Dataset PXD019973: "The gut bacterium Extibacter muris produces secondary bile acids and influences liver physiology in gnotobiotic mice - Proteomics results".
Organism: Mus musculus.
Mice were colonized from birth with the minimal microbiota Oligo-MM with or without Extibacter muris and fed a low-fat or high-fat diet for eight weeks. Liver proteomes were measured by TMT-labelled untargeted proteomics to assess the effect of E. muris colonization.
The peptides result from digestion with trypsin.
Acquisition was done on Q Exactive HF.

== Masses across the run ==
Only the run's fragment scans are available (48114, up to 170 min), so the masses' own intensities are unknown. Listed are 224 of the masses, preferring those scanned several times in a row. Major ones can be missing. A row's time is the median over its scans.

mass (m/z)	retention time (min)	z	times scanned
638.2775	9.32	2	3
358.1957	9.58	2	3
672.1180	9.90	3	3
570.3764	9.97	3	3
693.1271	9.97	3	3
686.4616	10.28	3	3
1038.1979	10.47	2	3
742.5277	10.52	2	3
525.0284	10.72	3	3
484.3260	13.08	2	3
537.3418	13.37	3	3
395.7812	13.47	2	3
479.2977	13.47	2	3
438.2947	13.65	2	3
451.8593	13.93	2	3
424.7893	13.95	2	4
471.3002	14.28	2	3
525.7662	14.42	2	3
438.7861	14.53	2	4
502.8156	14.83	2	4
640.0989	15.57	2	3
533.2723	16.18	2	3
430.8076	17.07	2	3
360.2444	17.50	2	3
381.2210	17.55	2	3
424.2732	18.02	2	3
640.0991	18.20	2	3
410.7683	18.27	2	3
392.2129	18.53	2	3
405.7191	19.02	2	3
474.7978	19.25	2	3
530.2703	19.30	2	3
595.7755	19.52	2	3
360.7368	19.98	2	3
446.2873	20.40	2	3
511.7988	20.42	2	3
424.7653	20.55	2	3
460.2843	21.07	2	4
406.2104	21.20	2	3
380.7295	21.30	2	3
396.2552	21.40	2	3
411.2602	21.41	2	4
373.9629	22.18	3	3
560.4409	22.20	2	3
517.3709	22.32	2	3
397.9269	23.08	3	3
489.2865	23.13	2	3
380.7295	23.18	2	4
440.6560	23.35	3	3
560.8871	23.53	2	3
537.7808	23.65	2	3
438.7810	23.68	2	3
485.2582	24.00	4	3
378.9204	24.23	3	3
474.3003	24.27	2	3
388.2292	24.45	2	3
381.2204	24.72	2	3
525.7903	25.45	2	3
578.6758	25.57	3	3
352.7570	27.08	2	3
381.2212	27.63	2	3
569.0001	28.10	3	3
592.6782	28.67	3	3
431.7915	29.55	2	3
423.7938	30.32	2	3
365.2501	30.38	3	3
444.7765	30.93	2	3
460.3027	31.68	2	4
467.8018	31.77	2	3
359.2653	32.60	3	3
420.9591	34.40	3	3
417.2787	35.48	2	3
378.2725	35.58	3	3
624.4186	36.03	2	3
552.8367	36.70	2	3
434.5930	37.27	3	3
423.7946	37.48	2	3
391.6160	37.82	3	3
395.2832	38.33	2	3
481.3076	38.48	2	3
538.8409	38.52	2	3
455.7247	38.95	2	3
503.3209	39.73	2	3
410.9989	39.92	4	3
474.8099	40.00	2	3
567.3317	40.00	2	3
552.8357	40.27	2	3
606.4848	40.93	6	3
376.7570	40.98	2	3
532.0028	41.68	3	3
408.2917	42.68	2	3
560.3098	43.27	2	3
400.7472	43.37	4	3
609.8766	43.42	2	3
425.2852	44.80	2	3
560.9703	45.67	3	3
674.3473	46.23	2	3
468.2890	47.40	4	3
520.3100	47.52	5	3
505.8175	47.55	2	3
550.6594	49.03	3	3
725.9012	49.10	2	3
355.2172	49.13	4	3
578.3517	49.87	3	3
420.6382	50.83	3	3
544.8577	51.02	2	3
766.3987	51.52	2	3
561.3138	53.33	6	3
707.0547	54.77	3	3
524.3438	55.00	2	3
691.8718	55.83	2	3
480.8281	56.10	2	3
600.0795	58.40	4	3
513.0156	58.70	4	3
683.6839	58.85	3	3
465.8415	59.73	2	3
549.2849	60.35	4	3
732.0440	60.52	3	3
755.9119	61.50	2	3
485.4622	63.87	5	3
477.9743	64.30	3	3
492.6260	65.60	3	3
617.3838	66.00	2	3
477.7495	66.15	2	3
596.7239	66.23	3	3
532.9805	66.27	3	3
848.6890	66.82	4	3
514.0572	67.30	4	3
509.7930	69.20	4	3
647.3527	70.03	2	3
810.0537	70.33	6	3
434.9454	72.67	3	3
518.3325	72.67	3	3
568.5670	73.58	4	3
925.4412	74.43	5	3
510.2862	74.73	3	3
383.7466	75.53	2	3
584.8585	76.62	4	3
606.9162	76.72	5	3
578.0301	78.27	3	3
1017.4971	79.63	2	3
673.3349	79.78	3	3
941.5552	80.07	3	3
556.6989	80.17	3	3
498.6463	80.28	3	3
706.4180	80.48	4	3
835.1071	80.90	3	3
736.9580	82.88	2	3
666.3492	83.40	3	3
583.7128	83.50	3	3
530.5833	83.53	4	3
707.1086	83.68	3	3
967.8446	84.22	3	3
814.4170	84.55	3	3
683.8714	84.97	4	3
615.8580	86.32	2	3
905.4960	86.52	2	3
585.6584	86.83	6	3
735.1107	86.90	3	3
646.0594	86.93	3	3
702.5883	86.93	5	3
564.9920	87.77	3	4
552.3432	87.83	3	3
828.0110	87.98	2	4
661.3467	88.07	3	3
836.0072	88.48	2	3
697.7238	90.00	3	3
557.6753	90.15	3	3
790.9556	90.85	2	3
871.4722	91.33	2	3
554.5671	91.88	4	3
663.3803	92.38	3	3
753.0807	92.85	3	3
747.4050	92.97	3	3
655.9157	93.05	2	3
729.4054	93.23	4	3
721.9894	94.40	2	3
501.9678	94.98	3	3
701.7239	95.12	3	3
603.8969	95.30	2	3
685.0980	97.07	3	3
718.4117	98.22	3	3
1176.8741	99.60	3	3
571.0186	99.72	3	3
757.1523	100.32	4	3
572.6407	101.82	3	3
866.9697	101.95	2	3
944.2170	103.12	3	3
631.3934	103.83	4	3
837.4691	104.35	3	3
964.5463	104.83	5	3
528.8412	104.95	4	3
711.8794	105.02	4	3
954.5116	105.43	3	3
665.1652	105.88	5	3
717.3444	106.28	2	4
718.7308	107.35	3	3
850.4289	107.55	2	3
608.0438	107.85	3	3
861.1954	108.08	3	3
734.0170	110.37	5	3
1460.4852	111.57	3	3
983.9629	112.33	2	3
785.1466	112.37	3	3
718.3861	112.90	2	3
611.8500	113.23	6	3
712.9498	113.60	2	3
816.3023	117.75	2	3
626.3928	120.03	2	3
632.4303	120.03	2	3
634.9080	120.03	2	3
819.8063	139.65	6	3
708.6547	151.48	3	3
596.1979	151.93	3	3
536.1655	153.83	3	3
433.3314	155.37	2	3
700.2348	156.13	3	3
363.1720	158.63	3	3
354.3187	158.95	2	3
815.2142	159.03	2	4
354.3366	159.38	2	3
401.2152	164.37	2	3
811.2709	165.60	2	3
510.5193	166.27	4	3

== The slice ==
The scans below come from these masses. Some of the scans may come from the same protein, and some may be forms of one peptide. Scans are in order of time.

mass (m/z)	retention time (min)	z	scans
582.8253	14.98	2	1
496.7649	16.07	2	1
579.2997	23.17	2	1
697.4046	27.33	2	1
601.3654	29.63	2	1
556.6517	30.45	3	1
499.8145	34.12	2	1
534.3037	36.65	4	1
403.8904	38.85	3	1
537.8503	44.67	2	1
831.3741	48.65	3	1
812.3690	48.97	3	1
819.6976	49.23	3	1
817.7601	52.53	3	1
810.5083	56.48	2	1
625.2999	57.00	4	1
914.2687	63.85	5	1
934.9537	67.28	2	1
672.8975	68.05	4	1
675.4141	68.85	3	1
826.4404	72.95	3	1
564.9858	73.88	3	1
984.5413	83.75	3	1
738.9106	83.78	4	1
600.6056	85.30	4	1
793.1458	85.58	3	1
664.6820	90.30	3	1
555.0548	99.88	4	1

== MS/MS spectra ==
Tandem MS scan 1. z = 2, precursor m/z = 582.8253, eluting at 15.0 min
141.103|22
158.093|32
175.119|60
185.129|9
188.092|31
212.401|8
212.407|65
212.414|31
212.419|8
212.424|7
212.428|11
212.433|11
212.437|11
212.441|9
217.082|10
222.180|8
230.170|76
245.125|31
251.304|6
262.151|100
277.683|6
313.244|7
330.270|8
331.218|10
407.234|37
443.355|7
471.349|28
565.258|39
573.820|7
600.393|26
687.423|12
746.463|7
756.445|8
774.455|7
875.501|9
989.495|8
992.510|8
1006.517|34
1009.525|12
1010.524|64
Interpreted peaks:
y1 +R 175.12
y2 +S 262.15
y5 +SSE 565.26
b2 +(+229.16)-KL 471.35
b3 +E 600.39
b4 +S 687.42
b5 +S 774.46
y1-NH3 158.09
y2-NH3 245.13
b5-H2O 756.45
a1 330.27
a2 443.36
a5 746.46
p-H2O++ 573.82
ES internal 217.08
intact tag 230.17
Best hit: (+229.16)-KLESSESR (0.65); alternatively K(+229.16)LESSESR (0.20)
The fragments leave the site open.

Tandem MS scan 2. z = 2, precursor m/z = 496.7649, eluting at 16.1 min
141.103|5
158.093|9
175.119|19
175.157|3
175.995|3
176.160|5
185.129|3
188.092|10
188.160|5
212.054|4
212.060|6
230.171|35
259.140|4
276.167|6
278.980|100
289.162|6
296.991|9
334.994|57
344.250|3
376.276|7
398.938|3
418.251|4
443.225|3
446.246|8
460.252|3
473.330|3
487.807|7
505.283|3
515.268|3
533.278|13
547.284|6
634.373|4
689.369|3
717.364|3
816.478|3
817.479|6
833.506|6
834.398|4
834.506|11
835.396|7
Interpreted peaks:
y1 +R 175.12
y2 +T 276.17
y4 +PS 460.25
y5 +S 547.28
b2 +(+229.16)-SE 446.25
b3 +S 533.28
b5 +PS 717.36
y1-NH3 158.09
y2-NH3 259.14
y4-NH3 443.23
b3-H2O 515.27
a2 418.25
a3 505.28
a5 689.37
intact tag 230.17
Best hit: (+229.16)-SESPSTR (0.95)

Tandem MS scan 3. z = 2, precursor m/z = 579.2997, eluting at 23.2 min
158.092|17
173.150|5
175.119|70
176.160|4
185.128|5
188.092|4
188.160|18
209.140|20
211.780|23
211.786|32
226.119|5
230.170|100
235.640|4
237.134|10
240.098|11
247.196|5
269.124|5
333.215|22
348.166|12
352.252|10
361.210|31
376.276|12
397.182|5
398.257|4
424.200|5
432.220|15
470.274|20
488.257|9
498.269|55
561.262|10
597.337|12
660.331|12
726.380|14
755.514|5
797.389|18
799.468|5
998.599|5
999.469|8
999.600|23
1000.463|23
Interpreted peaks:
y1 +R 175.12
y3 +QE 432.22
y4 +E 561.26
y5 +V 660.33
y6 +H 797.39
b1 +(+229.16)-M 361.21
b2 +H 498.27
b3 +V 597.34
b4 +E 726.38
y1-NH3 158.09
a1 333.22
a2 470.27
HV-CO internal 209.14
HV internal 237.13
intact tag 230.17
Best hit: (+229.16)-MHVEQER (0.99)

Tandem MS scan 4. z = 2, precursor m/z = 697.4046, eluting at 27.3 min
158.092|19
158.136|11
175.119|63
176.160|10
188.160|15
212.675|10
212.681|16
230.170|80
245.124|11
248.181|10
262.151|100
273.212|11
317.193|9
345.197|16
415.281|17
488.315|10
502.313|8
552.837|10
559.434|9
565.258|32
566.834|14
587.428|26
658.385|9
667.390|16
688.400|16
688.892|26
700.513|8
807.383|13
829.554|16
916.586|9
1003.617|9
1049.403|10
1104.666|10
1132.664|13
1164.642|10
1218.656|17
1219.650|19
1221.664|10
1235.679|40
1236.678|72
Interpreted peaks:
y1 +R 175.12
y2 +S 262.15
y5 +SSE 565.26
y7 +LE 807.38
b1 +(+229.16)-K(+229.16) 587.43
b2 +L 700.51
b3 +E 829.55
b4 +S 916.59
b5 +S 1003.62
b5++ 502.31
b6 +E 1132.66
b6++ 566.83
y1-NH3 158.09
y2-NH3 245.12
a1 559.43
a6 1104.67
p-H2O++ 688.40
p-NH3++ 688.89
intact tag 230.17
Best hit: (+229.16)-K(+229.16)LESSESR (0.99)

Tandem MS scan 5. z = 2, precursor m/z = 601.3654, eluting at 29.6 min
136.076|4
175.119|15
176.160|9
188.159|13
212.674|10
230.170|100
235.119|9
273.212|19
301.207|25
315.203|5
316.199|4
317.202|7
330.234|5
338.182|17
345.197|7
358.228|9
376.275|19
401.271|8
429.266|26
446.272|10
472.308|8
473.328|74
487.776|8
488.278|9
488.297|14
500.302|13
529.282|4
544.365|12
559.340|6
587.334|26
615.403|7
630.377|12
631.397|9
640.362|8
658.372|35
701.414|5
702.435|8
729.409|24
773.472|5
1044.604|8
Interpreted peaks:
y1 +K(+229.16) 376.28
y2 +P 473.33
y3 +A 544.37
y4 +A 615.40
y5 +S 702.44
y6 +A 773.47
b1 +(+229.16)-A 301.21
b2 +Q 429.27
b3 +A 500.30
b4 +S 587.33
b5 +A 658.37
b6 +A 729.41
b5-H2O 640.36
a1 273.21
a2 401.27
a3 472.31
a4 559.34
a5 630.38
a6 701.41
intact tag 230.17
Best hit: (+229.16)-AQASAAPK(+229.16) (0.90)

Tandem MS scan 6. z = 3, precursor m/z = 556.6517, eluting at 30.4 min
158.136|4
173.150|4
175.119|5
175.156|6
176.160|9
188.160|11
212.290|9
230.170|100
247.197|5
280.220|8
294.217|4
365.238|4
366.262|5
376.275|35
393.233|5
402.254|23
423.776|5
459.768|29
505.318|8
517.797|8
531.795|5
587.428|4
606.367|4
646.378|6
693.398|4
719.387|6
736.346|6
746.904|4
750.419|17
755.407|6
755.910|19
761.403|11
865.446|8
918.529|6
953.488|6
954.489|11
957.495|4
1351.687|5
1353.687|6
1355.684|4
Interpreted peaks:
y1 +K(+229.16) 376.28
y2 +E 505.32
y3 +T 606.37
y4 +S 693.40
y5 +G 750.42
y6 +D 865.45
b1 +(+229.16)-K(+229.16) 587.43
b1++ 294.22
b3++ +TD 402.25
b4 +D 918.53
b4++ 459.77
b6++ +GS 531.80
intact tag 230.17
Best hit: (+229.16)-K(+229.16)TDDGSTEK(+229.16) (0.99)

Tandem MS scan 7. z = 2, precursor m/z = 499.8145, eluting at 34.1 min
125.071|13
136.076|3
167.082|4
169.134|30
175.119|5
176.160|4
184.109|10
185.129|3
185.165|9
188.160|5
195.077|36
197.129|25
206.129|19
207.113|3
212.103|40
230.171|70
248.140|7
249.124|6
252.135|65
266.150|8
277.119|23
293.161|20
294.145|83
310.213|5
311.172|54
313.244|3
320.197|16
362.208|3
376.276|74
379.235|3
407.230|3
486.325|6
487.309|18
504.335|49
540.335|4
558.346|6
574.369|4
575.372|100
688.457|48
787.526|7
Interpreted peaks:
y1 +K(+229.16) 376.28
y2 +Q 504.34
y3 +A 575.37
y4 +I 688.46
y5 +V 787.53
b2 +NP 212.10
b3 +V 311.17
y2-H2O 486.33
y2-NH3 487.31
y3-NH3 558.35
b2-NH3 195.08
b3-H2O 293.16
b3-NH3 294.15
b4-NH3 407.23
a2 184.11
PV-CO internal 169.13
IA internal 185.13
PV internal 197.13
PVI internal 310.21
intact tag 230.17
Best hit: NPVIAQK(+229.16) (0.99)

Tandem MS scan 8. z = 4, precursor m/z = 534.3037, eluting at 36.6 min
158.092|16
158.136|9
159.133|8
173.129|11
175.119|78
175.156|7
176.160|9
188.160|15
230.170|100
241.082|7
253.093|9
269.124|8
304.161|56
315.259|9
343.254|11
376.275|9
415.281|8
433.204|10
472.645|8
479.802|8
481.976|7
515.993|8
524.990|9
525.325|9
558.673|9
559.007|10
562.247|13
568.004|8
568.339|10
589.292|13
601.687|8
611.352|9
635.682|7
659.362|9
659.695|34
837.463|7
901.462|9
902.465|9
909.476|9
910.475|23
Interpreted peaks:
y1 +R 175.12
y2 +E 304.16
y3 +E 433.20
y4 +E 562.25
b1 +(+229.16)-L 343.25
b3++ +K(+229.16)E 415.28
b4++ +E 479.80
b6+++ +QK(+229.16) 481.98
b7+++ +E 524.99
b8+++ +E 568.00
y1-NH3 158.09
a1 315.26
intact tag 230.17
b7+++ 13C 525.33
b8+++ 13C 568.34
Best hit: (+229.16)-LK(+229.16)EEQK(+229.16)EEEER (0.99)

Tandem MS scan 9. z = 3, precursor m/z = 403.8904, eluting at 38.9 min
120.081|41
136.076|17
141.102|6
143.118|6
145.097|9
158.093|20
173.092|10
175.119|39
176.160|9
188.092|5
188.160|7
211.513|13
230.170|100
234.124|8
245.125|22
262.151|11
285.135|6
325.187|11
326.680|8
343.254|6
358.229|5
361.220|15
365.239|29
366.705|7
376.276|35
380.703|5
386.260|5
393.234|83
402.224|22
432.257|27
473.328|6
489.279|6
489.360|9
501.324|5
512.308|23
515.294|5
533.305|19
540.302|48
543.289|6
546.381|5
Interpreted peaks:
y1 +R 175.12
y2 +S 262.15
y3 +V 361.22
y4 +A 432.26
y5 +T 533.31
b1 +(+229.16)-Y 393.23
b2 +F 540.30
y1-NH3 158.09
y2-NH3 245.13
y5-H2O 515.29
y6-H2O++ 326.68
b4-H2O++ 380.70
a1 365.24
a2 512.31
TA-CO internal 145.10
TA internal 173.09
FH internal 285.14
imm(F) 120.08
imm(Y) 136.08
intact tag 230.17
Best hit: (+229.16)-YFHTAVSR (0.99)

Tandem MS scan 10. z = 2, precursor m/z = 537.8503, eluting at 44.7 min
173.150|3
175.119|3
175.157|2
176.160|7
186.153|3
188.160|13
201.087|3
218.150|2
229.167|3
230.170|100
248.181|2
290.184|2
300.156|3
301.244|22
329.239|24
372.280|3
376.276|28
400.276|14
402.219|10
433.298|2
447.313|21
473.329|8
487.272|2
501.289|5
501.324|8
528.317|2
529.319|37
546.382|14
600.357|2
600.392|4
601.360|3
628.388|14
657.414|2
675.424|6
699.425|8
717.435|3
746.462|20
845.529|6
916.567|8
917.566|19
Interpreted peaks: none
Best hit: no peptide assigned

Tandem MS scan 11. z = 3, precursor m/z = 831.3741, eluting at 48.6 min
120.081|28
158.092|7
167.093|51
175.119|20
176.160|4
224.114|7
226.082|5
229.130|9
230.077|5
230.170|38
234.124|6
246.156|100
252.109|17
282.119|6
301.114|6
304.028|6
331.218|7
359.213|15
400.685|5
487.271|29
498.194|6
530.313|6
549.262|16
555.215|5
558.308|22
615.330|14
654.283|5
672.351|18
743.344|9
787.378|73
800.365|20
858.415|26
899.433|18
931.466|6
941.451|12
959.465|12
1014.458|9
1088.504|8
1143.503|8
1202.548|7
Interpreted peaks:
y1 +R 175.12
y2 +A 246.16
y5 +STD 549.26
y6 +H(+57.02) 743.34
y7 +G 800.37
y7++ 400.69
y8 +V 899.43
y9 +D 1014.46
y10 +E 1143.50
b1 +(+229.16)-E 359.21
b2 +Q 487.27
b3 +A 558.31
b4 +G 615.33
b5 +G 672.35
b6 +D 787.38
b7 +A 858.42
b8 +T 959.47
b9 +E 1088.50
b10 +N 1202.55
y1-NH3 158.09
y2-NH3 229.13
b8-H2O 941.45
a1 331.22
a3 530.31
a8 931.47
GH(+57.02)-CO internal 224.11
GGD internal 230.08
GH(+57.02) internal 252.11
H(+57.02)S internal 282.12
AGGD internal 301.11
H(+57.02)STD internal 498.19
imm(F) 120.08
intact tag 230.17
Best hit: (+229.16)-EQAGGDATENFEDVGH(+57.02)STDAR (0.90)

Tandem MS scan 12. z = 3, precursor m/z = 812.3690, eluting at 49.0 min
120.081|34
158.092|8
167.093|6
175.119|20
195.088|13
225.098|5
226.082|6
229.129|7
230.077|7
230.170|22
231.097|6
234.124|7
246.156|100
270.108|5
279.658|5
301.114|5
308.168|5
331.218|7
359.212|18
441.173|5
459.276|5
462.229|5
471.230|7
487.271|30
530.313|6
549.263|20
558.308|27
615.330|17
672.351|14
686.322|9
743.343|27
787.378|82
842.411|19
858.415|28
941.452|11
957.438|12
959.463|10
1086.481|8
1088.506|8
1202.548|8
Relative to scan 11, this peptide measures about 57.02 Da lighter. The peaks in common include that scan's b6, b7, b8, b9, b10, y1, y2 and y5. Shifted by that mass: scan 11's y6 to 686.32, y7 to 743.34, y8 to 842.41, y9 to 957.44, y10 to 1086.48.
Interpreted peaks:
y1 +R 175.12
y2 +A 246.16
y4 +TD 462.23
y5 +S 549.26
y6 +H 686.32
y7 +G 743.34
y8 +V 842.41
y9 +D 957.44
y10 +E 1086.48
b1 +(+229.16)-E 359.21
b2 +Q 487.27
b3 +A 558.31
b4 +G 615.33
b5 +G 672.35
b6 +D 787.38
b7 +A 858.42
b8 +T 959.46
b9 +E 1088.51
b10 +N 1202.55
y1-NH3 158.09
y2-NH3 229.13
b8-H2O 941.45
a1 331.22
a2 459.28
a3 530.31
GH-CO internal 167.09
GH internal 195.09
HS internal 225.10
GGD internal 230.08
TE internal 231.10
AGGD internal 301.11
HSTD internal 441.17
imm(F) 120.08
intact tag 230.17
Best hit: (+229.16)-EQAGGDATENFEDVGHSTDAR (0.99)

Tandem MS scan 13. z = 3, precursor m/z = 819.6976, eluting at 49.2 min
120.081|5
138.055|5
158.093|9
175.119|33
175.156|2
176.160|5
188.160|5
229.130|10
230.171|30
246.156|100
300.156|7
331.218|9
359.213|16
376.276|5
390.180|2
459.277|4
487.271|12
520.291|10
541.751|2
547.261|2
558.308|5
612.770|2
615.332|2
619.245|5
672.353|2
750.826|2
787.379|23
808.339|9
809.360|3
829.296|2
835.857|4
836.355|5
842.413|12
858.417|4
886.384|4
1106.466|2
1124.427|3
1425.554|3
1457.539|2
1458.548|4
Compared with scan 12, this peptide measures about 21.99 Da heavier. Shared peaks include that scan's b3, b4, b5, b6, b7, y1, y2 and y8.
Interpreted peaks:
y1 +R 175.12
y2 +A 246.16
y8 842.41
y15++ 835.86
b1 +(+229.16)-E 359.21
b2 +Q 487.27
b3 +A 558.31
b4 +G 615.33
b5 +G 672.35
b6 +D 787.38
b7 +A 858.42
b19++ 1106.47
y1-NH3 158.09
y2-NH3 229.13
a1 331.22
a2 459.28
imm(F) 120.08
intact tag 230.17
y15++ 13C 836.36
Best hit: (+229.16)-EQAGGDATENFEDVGHSTDAR and a sodium ion in place of a proton (+21.982 Da), position not fixed by the fragments (0.90)

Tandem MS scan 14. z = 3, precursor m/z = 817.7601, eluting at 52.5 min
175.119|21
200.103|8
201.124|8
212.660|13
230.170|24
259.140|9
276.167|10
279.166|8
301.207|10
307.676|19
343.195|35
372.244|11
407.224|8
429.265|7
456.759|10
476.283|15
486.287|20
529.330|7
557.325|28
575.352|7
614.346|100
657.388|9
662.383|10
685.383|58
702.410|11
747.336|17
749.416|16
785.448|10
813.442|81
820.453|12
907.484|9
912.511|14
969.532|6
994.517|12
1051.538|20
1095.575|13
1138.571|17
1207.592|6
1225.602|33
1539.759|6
Interpreted peaks:
y1 +R 175.12
y2 +T 276.17
y4 +TV 476.28
y5 +V 575.35
y6 +S 662.38
y7 +S 749.42
y8 +A 820.45
y9 +S 907.48
y10 +S 994.52
y11 +G 1051.54
y12 +S 1138.57
y13 +S 1225.60
y17 1539.76
b1 +(+229.16)-A 301.21
b2 +A 372.24
b3 +G 429.27
b4 +G 486.29
b5 +A 557.33
b6 +G 614.35
b7 +A 685.38
b8 +Q 813.44
b9 +V 912.51
b10 +G 969.53
y2-NH3 259.14
y13-H2O 1207.59
b12-H2O 1095.58
a5 529.33
a7 657.39
a8 785.45
AQ internal 200.10
SI internal 201.12
intact tag 230.17
Best hit: (+229.16)-AAGGAGAQVGGSISSGSSASSVTVTR (0.99)

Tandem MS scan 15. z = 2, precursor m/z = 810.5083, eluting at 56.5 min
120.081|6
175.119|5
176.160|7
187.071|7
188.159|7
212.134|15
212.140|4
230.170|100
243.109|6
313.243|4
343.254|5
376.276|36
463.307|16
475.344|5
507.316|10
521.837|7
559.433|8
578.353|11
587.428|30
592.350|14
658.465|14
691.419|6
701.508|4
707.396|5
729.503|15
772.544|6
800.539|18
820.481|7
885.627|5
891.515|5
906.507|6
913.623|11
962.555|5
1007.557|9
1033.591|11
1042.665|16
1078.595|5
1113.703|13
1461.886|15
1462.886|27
Interpreted peaks:
y1 +K(+229.16) 376.28
y2 +M 507.32
y3 +A 578.35
y4 +E 707.40
y5 +L 820.48
y6 +A 891.52
y7 +A 962.56
y8 +A 1033.59
b1 +(+229.16)-K(+229.16) 587.43
b2 +A 658.47
b3 +A 729.50
b4 +A 800.54
b5 +L 913.62
b6 +E 1042.67
b6++ 521.84
b7 +A 1113.70
a1 559.43
a3 701.51
a4 772.54
a5 885.63
intact tag 230.17
Best hit: (+229.16)-K(+229.16)AAALEAMK(+229.16) (0.99)

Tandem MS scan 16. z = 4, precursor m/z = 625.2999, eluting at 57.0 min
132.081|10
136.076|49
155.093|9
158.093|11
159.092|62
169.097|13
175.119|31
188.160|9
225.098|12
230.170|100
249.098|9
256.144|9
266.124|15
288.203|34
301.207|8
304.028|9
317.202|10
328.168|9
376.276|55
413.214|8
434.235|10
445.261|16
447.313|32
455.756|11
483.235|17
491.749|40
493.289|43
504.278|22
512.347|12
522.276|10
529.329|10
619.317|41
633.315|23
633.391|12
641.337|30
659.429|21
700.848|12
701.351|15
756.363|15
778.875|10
Interpreted peaks:
y1 +R 175.12
y2 +L 288.20
y4 +SE 504.28
y5 +H 641.34
y6 +D 756.36
b1 +(+229.16)-S 317.20
b2 +Q 445.26
b5++ +HER 434.24
b6++ +D 491.75
b6+++ 328.17
b8++ +PW 633.32
b10++ +YQ 778.88
y1-NH3 158.09
b6-NH3++ 483.24
HS internal 225.10
QH internal 266.12
imm(Y) 136.08
imm(W) 159.09
intact tag 230.17
Best hit: (+229.16)-SQHERDPWYQWDHSELR (0.99)

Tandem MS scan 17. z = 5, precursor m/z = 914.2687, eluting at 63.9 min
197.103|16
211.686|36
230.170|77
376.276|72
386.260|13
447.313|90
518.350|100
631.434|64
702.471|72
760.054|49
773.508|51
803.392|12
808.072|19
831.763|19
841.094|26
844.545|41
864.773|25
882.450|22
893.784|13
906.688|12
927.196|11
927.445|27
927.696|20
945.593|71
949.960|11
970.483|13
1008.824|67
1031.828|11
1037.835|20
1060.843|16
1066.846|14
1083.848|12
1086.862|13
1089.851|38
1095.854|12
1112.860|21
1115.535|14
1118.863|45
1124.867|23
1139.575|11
Interpreted peaks:
y1 +K(+229.16) 376.28
y2 +A 447.31
y3 +A 518.35
y4 +L 631.43
y5 +A 702.47
y6 +A 773.51
y7 +A 844.55
y8 +T 945.59
b2 +(+229.16)-GV 386.26
b5 +QC(+57.02)E 803.39
b13++ 1139.58
b13+++ 760.05
b15+++ +SG 808.07
b16+++ +V 841.09
b17+++ +A 864.77
b18+++ +S 893.78
b20+++ +TE 970.48
b21+++ +D 1008.82
b22+++ +S 1037.84
b23+++ +S 1066.85
b24+++ +S 1095.85
b25+++ +S 1124.87
intact tag 230.17
Best hit: (+229.16)-GVQC(+57.02)EEEEEEK(+229.16)K(+229.16)DSGVASTEDSSSSHITAAALAAK(+229.16) (0.99)

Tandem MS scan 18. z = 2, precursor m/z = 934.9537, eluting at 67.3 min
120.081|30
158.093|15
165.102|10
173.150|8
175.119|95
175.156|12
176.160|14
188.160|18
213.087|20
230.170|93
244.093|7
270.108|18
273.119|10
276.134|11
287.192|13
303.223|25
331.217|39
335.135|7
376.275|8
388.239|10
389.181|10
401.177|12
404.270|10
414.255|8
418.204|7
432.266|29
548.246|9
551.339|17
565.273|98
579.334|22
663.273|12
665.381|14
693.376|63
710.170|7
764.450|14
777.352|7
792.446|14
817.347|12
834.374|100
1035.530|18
Interpreted peaks:
y1 +R 175.12
y3 +QD 418.20
y4 +F 565.27
y6 +PD 777.35
y7 +G 834.37
b1 +(+229.16)-T 331.22
b2 +T 432.27
b3 +F 579.33
b4 +N 693.38
b5 +V 792.45
b7 +QD 1035.53
y1-NH3 158.09
y2-NH3 273.12
y3-NH3 401.18
y4-NH3 548.25
y5-NH3 663.27
y7-NH3 817.35
b2-H2O 414.26
a1 303.22
a2 404.27
a3 551.34
a4 665.38
a5 764.45
PD internal 213.09
QD internal 244.09
DGP internal 270.11
FQ internal 276.13
imm(F) 120.08
intact tag 230.17
Best hit: (+229.16)-TTFNVQDGPDFQDR (0.99)

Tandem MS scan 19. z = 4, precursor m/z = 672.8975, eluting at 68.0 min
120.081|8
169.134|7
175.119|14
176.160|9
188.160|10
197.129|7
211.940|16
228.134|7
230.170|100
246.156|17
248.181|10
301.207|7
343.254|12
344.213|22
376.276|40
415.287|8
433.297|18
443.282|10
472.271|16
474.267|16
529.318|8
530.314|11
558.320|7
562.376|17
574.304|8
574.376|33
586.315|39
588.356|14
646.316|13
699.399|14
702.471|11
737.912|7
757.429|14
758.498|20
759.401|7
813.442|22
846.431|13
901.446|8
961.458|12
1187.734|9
Interpreted peaks:
y1 +K(+229.16) 376.28
y3 +PT 574.38
y9++ 737.91
b1 +(+229.16)-I 343.25
b10-NH3++ 813.44
intact tag 230.17
Best hit: (+229.16)-ILSQWK(+229.16)PEDSK(+229.16)DPTK(+229.16) (0.90)

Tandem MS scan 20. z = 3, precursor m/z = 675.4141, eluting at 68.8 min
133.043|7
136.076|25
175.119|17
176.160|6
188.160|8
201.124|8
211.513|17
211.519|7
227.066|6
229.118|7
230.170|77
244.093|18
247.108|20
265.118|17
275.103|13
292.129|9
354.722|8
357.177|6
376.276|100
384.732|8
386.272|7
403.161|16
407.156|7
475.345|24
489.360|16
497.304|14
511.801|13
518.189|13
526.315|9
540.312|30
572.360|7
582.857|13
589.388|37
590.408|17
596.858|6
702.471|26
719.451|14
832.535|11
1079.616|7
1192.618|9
Interpreted peaks:
y1 +K(+229.16) 376.28
y2 +L 489.36
y3 +T 590.41
y4 +E 719.45
y5 +L 832.54
b1 +(+229.16)-R 386.27
b4++ +QPP 354.72
b7++ +VSQ 511.80
b8 +G 1079.62
b8++ 540.31
b9++ +L 596.86
b2-NH3 497.30
intact tag 230.17
Best hit: (+229.16)-RQPPVSQGLLETLK(+229.16) (0.99)

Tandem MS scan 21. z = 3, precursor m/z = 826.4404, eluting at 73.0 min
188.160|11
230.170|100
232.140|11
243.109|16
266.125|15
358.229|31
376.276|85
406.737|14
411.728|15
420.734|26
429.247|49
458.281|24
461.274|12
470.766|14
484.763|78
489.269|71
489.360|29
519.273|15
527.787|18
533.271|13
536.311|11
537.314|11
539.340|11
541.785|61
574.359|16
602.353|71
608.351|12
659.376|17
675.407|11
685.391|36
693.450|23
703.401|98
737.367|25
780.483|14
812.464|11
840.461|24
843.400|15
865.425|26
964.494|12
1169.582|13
Interpreted peaks:
y1 +K(+229.16) 376.28
y2 +I 489.36
y4 +GF 693.45
y5 +S 780.48
y8 +NDC(+57.02) 1169.58
b2 +(+229.16)-GA 358.23
b3 +M 489.27
b4 +I 602.35
b5 +T 703.40
b6 +H 840.46
b6++ 420.73
b7++ +Q 484.76
b8++ +N 541.79
y7-H2O++ 519.27
b5-H2O 685.39
b6-H2O++ 411.73
b8-NH3++ 533.27
a3 461.27
a4 574.36
a5 675.41
a6 812.46
QN internal 243.11
HQ internal 266.13
intact tag 230.17
Best hit: (+229.16)-GAMITHQNIINDC(+57.02)SGFIK(+229.16) (0.99)

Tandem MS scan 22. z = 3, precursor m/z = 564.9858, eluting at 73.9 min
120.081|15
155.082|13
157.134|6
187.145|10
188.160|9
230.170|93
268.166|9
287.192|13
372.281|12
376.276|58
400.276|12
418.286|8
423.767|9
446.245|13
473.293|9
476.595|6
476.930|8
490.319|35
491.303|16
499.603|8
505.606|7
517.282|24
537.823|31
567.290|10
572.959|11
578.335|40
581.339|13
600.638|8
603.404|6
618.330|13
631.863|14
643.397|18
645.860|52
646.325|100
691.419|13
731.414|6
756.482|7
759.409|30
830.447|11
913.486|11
Interpreted peaks:
y1 +K(+229.16) 376.28
y2 +D 491.30
y3 +S 578.34
y4 +L 691.42
b2 +(+229.16)-SE 446.25
b3 +A 517.28
b4 +E 646.33
b5 +L 759.41
b6 +A 830.45
y2-H2O 473.29
b7-H2O 913.49
a4 618.33
a5 731.41
intact tag 230.17
Best hit: (+229.16)-SEAELATALSDK(+229.16) (0.99)

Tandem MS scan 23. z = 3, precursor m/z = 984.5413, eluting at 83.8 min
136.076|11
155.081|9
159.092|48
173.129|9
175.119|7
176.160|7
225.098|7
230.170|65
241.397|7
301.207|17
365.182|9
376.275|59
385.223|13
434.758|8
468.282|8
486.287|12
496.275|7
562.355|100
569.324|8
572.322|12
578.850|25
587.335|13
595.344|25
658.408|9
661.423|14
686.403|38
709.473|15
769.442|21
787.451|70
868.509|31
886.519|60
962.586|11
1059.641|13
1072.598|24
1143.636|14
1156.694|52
Interpreted peaks:
y1 +K(+229.16) 376.28
y2 +W 562.36
y3 +V 661.42
y6 +STL 962.59
y7 +P 1059.64
y8 +P 1156.69
y8++ 578.85
b1 +(+229.16)-A 301.21
b3 +GQ 486.29
b4 +T 587.34
b5 +V 686.40
b6 +T 787.45
b7 +V 886.52
b8 +W 1072.60
b9 +A 1143.64
b3-H2O 468.28
b4-H2O 569.32
b6-H2O 769.44
b7-H2O 868.51
a5 658.41
HS internal 225.10
PPSTL internal 496.28
PPSTLV internal 595.34
imm(W) 159.09
intact tag 230.17
Best hit: (+229.16)-AGQTVTVWAAGAGATHSPPSTLVWK(+229.16) (0.99)

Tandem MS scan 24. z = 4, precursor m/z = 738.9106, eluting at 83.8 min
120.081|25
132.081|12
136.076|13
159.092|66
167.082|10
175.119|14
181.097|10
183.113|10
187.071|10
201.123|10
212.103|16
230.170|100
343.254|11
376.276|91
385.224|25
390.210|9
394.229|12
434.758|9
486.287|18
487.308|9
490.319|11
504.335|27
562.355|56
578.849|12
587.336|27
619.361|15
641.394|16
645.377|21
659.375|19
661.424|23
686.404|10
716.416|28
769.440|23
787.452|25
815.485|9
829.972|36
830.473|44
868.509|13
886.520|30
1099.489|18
Interpreted peaks:
y1 +K(+229.16) 376.28
y2 +W 562.36
y3 +V 661.42
y8++ 578.85
b3 +(+229.16)-AGQ 486.29
b4 +T 587.34
b5 +V 686.40
b6 +T 787.45
b7 +V 886.52
b6-H2O 769.44
b7-H2O 868.51
TV-H2O internal 183.11
TV internal 201.12
imm(W) 159.09
intact tag 230.17
Best hit: (+229.16)-AGQTVTVWAAGAGATHSPPSTLVWK(+229.16) selected as M+1 (0.90)

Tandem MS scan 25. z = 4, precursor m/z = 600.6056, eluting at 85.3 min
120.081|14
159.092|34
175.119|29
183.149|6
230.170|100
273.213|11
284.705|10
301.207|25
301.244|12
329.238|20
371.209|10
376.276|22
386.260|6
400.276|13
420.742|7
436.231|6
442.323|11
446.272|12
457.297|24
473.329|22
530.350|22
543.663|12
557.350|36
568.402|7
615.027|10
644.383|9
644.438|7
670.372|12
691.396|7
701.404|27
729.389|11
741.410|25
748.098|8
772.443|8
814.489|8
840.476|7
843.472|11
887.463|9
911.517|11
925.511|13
Interpreted peaks: none
Best hit: not identified

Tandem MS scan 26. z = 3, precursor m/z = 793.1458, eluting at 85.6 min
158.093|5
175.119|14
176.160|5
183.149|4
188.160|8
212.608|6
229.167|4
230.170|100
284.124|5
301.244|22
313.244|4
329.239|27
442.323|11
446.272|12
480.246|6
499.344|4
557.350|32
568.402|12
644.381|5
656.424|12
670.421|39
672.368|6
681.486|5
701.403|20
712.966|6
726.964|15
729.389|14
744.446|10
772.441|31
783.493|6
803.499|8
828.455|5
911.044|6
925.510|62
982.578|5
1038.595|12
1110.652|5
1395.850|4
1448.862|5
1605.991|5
Interpreted peaks:
y1 +R 175.12
y4 +TLG 446.27
y6 +PE 672.37
y7 +G 729.39
y8 +V 828.46
y9 +P 925.51
y10 +I 1038.60
y11 +K(+229.16) 1395.85
y13 +PI 1605.99
y13++ 803.50
y16++ +SGA 911.04
b1 +(+229.16)-V 329.24
b2 +L 442.32
b3 +D 557.35
b4 +S 644.38
b5 +G 701.40
b6 +A 772.44
b8 +PI 982.58
b9++ +K(+229.16) 670.42
b10++ +I 726.96
y1-NH3 158.09
a1 301.24
a6 744.45
GPE internal 284.12
PVGPE internal 480.25
PIK(+229.16) internal 568.40
PIK(+229.16)I internal 681.49
intact tag 230.17
Best hit: (+229.16)-VLDSGAPIK(+229.16)IPVGPETLGR (0.99)

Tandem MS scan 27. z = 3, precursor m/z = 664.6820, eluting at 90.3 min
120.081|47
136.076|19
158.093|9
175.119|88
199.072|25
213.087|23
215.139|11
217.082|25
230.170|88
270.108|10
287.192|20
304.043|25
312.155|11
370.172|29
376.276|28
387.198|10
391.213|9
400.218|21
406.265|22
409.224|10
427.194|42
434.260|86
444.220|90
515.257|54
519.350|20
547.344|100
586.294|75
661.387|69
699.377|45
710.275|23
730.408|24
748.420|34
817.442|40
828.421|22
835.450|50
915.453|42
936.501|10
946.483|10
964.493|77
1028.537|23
Interpreted peaks:
y1 +R 175.12
y3 +PD 387.20
y4 +G 444.22
y5 +A 515.26
y6 +A 586.29
y7 +L 699.38
y8 +E 828.42
y9 +S 915.45
y10 +L 1028.54
b1 +(+229.16)-G 287.19
b2 +F 434.26
b3 +L 547.34
b4 +N 661.39
b5 +S 748.42
b6 +S 835.45
b7 +E 964.49
y1-NH3 158.09
y3-NH3 370.17
y4-NH3 427.19
b5-H2O 730.41
b6-H2O 817.44
b7-H2O 946.48
a2 406.27
a3 519.35
a7 936.50
SE-H2O internal 199.07
PD internal 213.09
SE internal 217.08
GPD internal 270.11
imm(F) 120.08
intact tag 230.17
Best hit: (+229.16)-GFLNSSELSELAAGPDR (0.99)

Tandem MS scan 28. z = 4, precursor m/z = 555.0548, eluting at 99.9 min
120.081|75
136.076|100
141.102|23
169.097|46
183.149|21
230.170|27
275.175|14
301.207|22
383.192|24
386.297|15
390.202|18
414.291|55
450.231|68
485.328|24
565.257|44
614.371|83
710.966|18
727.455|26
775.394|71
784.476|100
Interpreted peaks:
y4 450.23
y5 +D 565.26
y7 +PL 775.39
b1 +(+229.16)-A 301.21
b2 +I 414.29
b3 +A 485.33
b4 +E 614.37
b5 +L 727.46
b6 +G 784.48
a2 386.30
PA-CO internal 141.10
PA internal 169.10
PAVD internal 383.19
imm(Y) 136.08
intact tag 230.17
Best hit: (+229.16)-AIAELGIYPAVDPLDSTSR (0.99)

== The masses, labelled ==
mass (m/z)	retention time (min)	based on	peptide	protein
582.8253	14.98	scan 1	(+229.16)-KLESSESR (site uncertain)	Lmna
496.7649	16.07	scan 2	(+229.16)-SESPSTR	Safb (or a close relative)
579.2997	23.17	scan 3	(+229.16)-MHVEQER	Safb
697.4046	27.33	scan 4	(+229.16)-K(+229.16)LESSESR	Lmna
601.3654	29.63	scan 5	(+229.16)-AQASAAPK(+229.16)	Atp5f1b
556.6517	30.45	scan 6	(+229.16)-K(+229.16)TDDGSTEK(+229.16)	Safb
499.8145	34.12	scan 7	NPVIAQK(+229.16)	Stip1
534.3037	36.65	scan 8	(+229.16)-LK(+229.16)EEQK(+229.16)EEEER	Ddrgk1
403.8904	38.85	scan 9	(+229.16)-YFHTAVSR	H2-K1 (or a close relative)
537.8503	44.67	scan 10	unknown	-
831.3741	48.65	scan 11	(+229.16)-EQAGGDATENFEDVGH(+57.02)STDAR	Cyb5a
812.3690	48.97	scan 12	(+229.16)-EQAGGDATENFEDVGHSTDAR	Cyb5a
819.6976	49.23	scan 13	(+229.16)-EQAGGDATENFEDVGHSTDAR with a sodium ion in place of a proton (+21.982 Da) (unlocalised)	Cyb5a
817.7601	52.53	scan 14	(+229.16)-AAGGAGAQVGGSISSGSSASSVTVTR	Lmna
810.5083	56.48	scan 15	(+229.16)-K(+229.16)AAALEAMK(+229.16)	Stip1
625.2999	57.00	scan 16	(+229.16)-SQHERDPWYQWDHSELR	Ndufb8
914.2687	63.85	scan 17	(+229.16)-GVQC(+57.02)EEEEEEK(+229.16)K(+229.16)DSGVASTEDSSSSHITAAALAAK(+229.16)	Gphn
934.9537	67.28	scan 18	(+229.16)-TTFNVQDGPDFQDR	Txn2
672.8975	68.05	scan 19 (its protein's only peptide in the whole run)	(+229.16)-ILSQWK(+229.16)PEDSK(+229.16)DPTK(+229.16)	Aadat (rests on one peptide)
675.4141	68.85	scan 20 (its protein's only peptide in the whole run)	(+229.16)-RQPPVSQGLLETLK(+229.16)	Slc26a1 (rests on one peptide)
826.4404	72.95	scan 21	(+229.16)-GAMITHQNIINDC(+57.02)SGFIK(+229.16)	Acsl1
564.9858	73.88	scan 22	(+229.16)-SEAELATALSDK(+229.16)	Lmnb2
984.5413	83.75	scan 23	(+229.16)-AGQTVTVWAAGAGATHSPPSTLVWK(+229.16)	Lmnb2
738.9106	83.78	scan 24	(+229.16)-AGQTVTVWAAGAGATHSPPSTLVWK(+229.16) selected as M+1	Lmnb2
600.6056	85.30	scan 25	unknown	-
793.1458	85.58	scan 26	(+229.16)-VLDSGAPIK(+229.16)IPVGPETLGR	Atp5f1b
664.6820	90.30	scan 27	(+229.16)-GFLNSSELSELAAGPDR	Tsfm
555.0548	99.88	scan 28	(+229.16)-AIAELGIYPAVDPLDSTSR	Atp5f1b

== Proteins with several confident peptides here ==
- Scans 1, 4 and 14: 2 peptides of Prelamin-A/C (Lmna, P48678). These scans cover residues 420-427 and 600-625 of its 665 residues.
- Scans 2, 3 and 6: 3 peptides of Scaffold attachment factor B1 (Safb, D3YXK2). These scans cover residues 296-302, 549-557 and 695-701 of its 937 residues. 1 of the peptides could also come from a close relative.
- Scans 5, 26 and 28: 3 peptides of ATP synthase F(1) complex catalytic subunit beta, mitochondrial (Atp5f1b, P56480). These scans cover residues 48-55, 125-143 and 388-406 of its 529 residues.
- Scans 7 and 15: 2 peptides of Stress-induced-phosphoprotein 1 (Stip1, Q60864). These scans cover residues 434-442 and 524-530 of its 543 residues.
- Scans 22, 23 and 24: 2 peptides of Lamin-B2 (Lmnb2, P21619). These scans cover residues 137-148 and 501-525 of its 596 residues.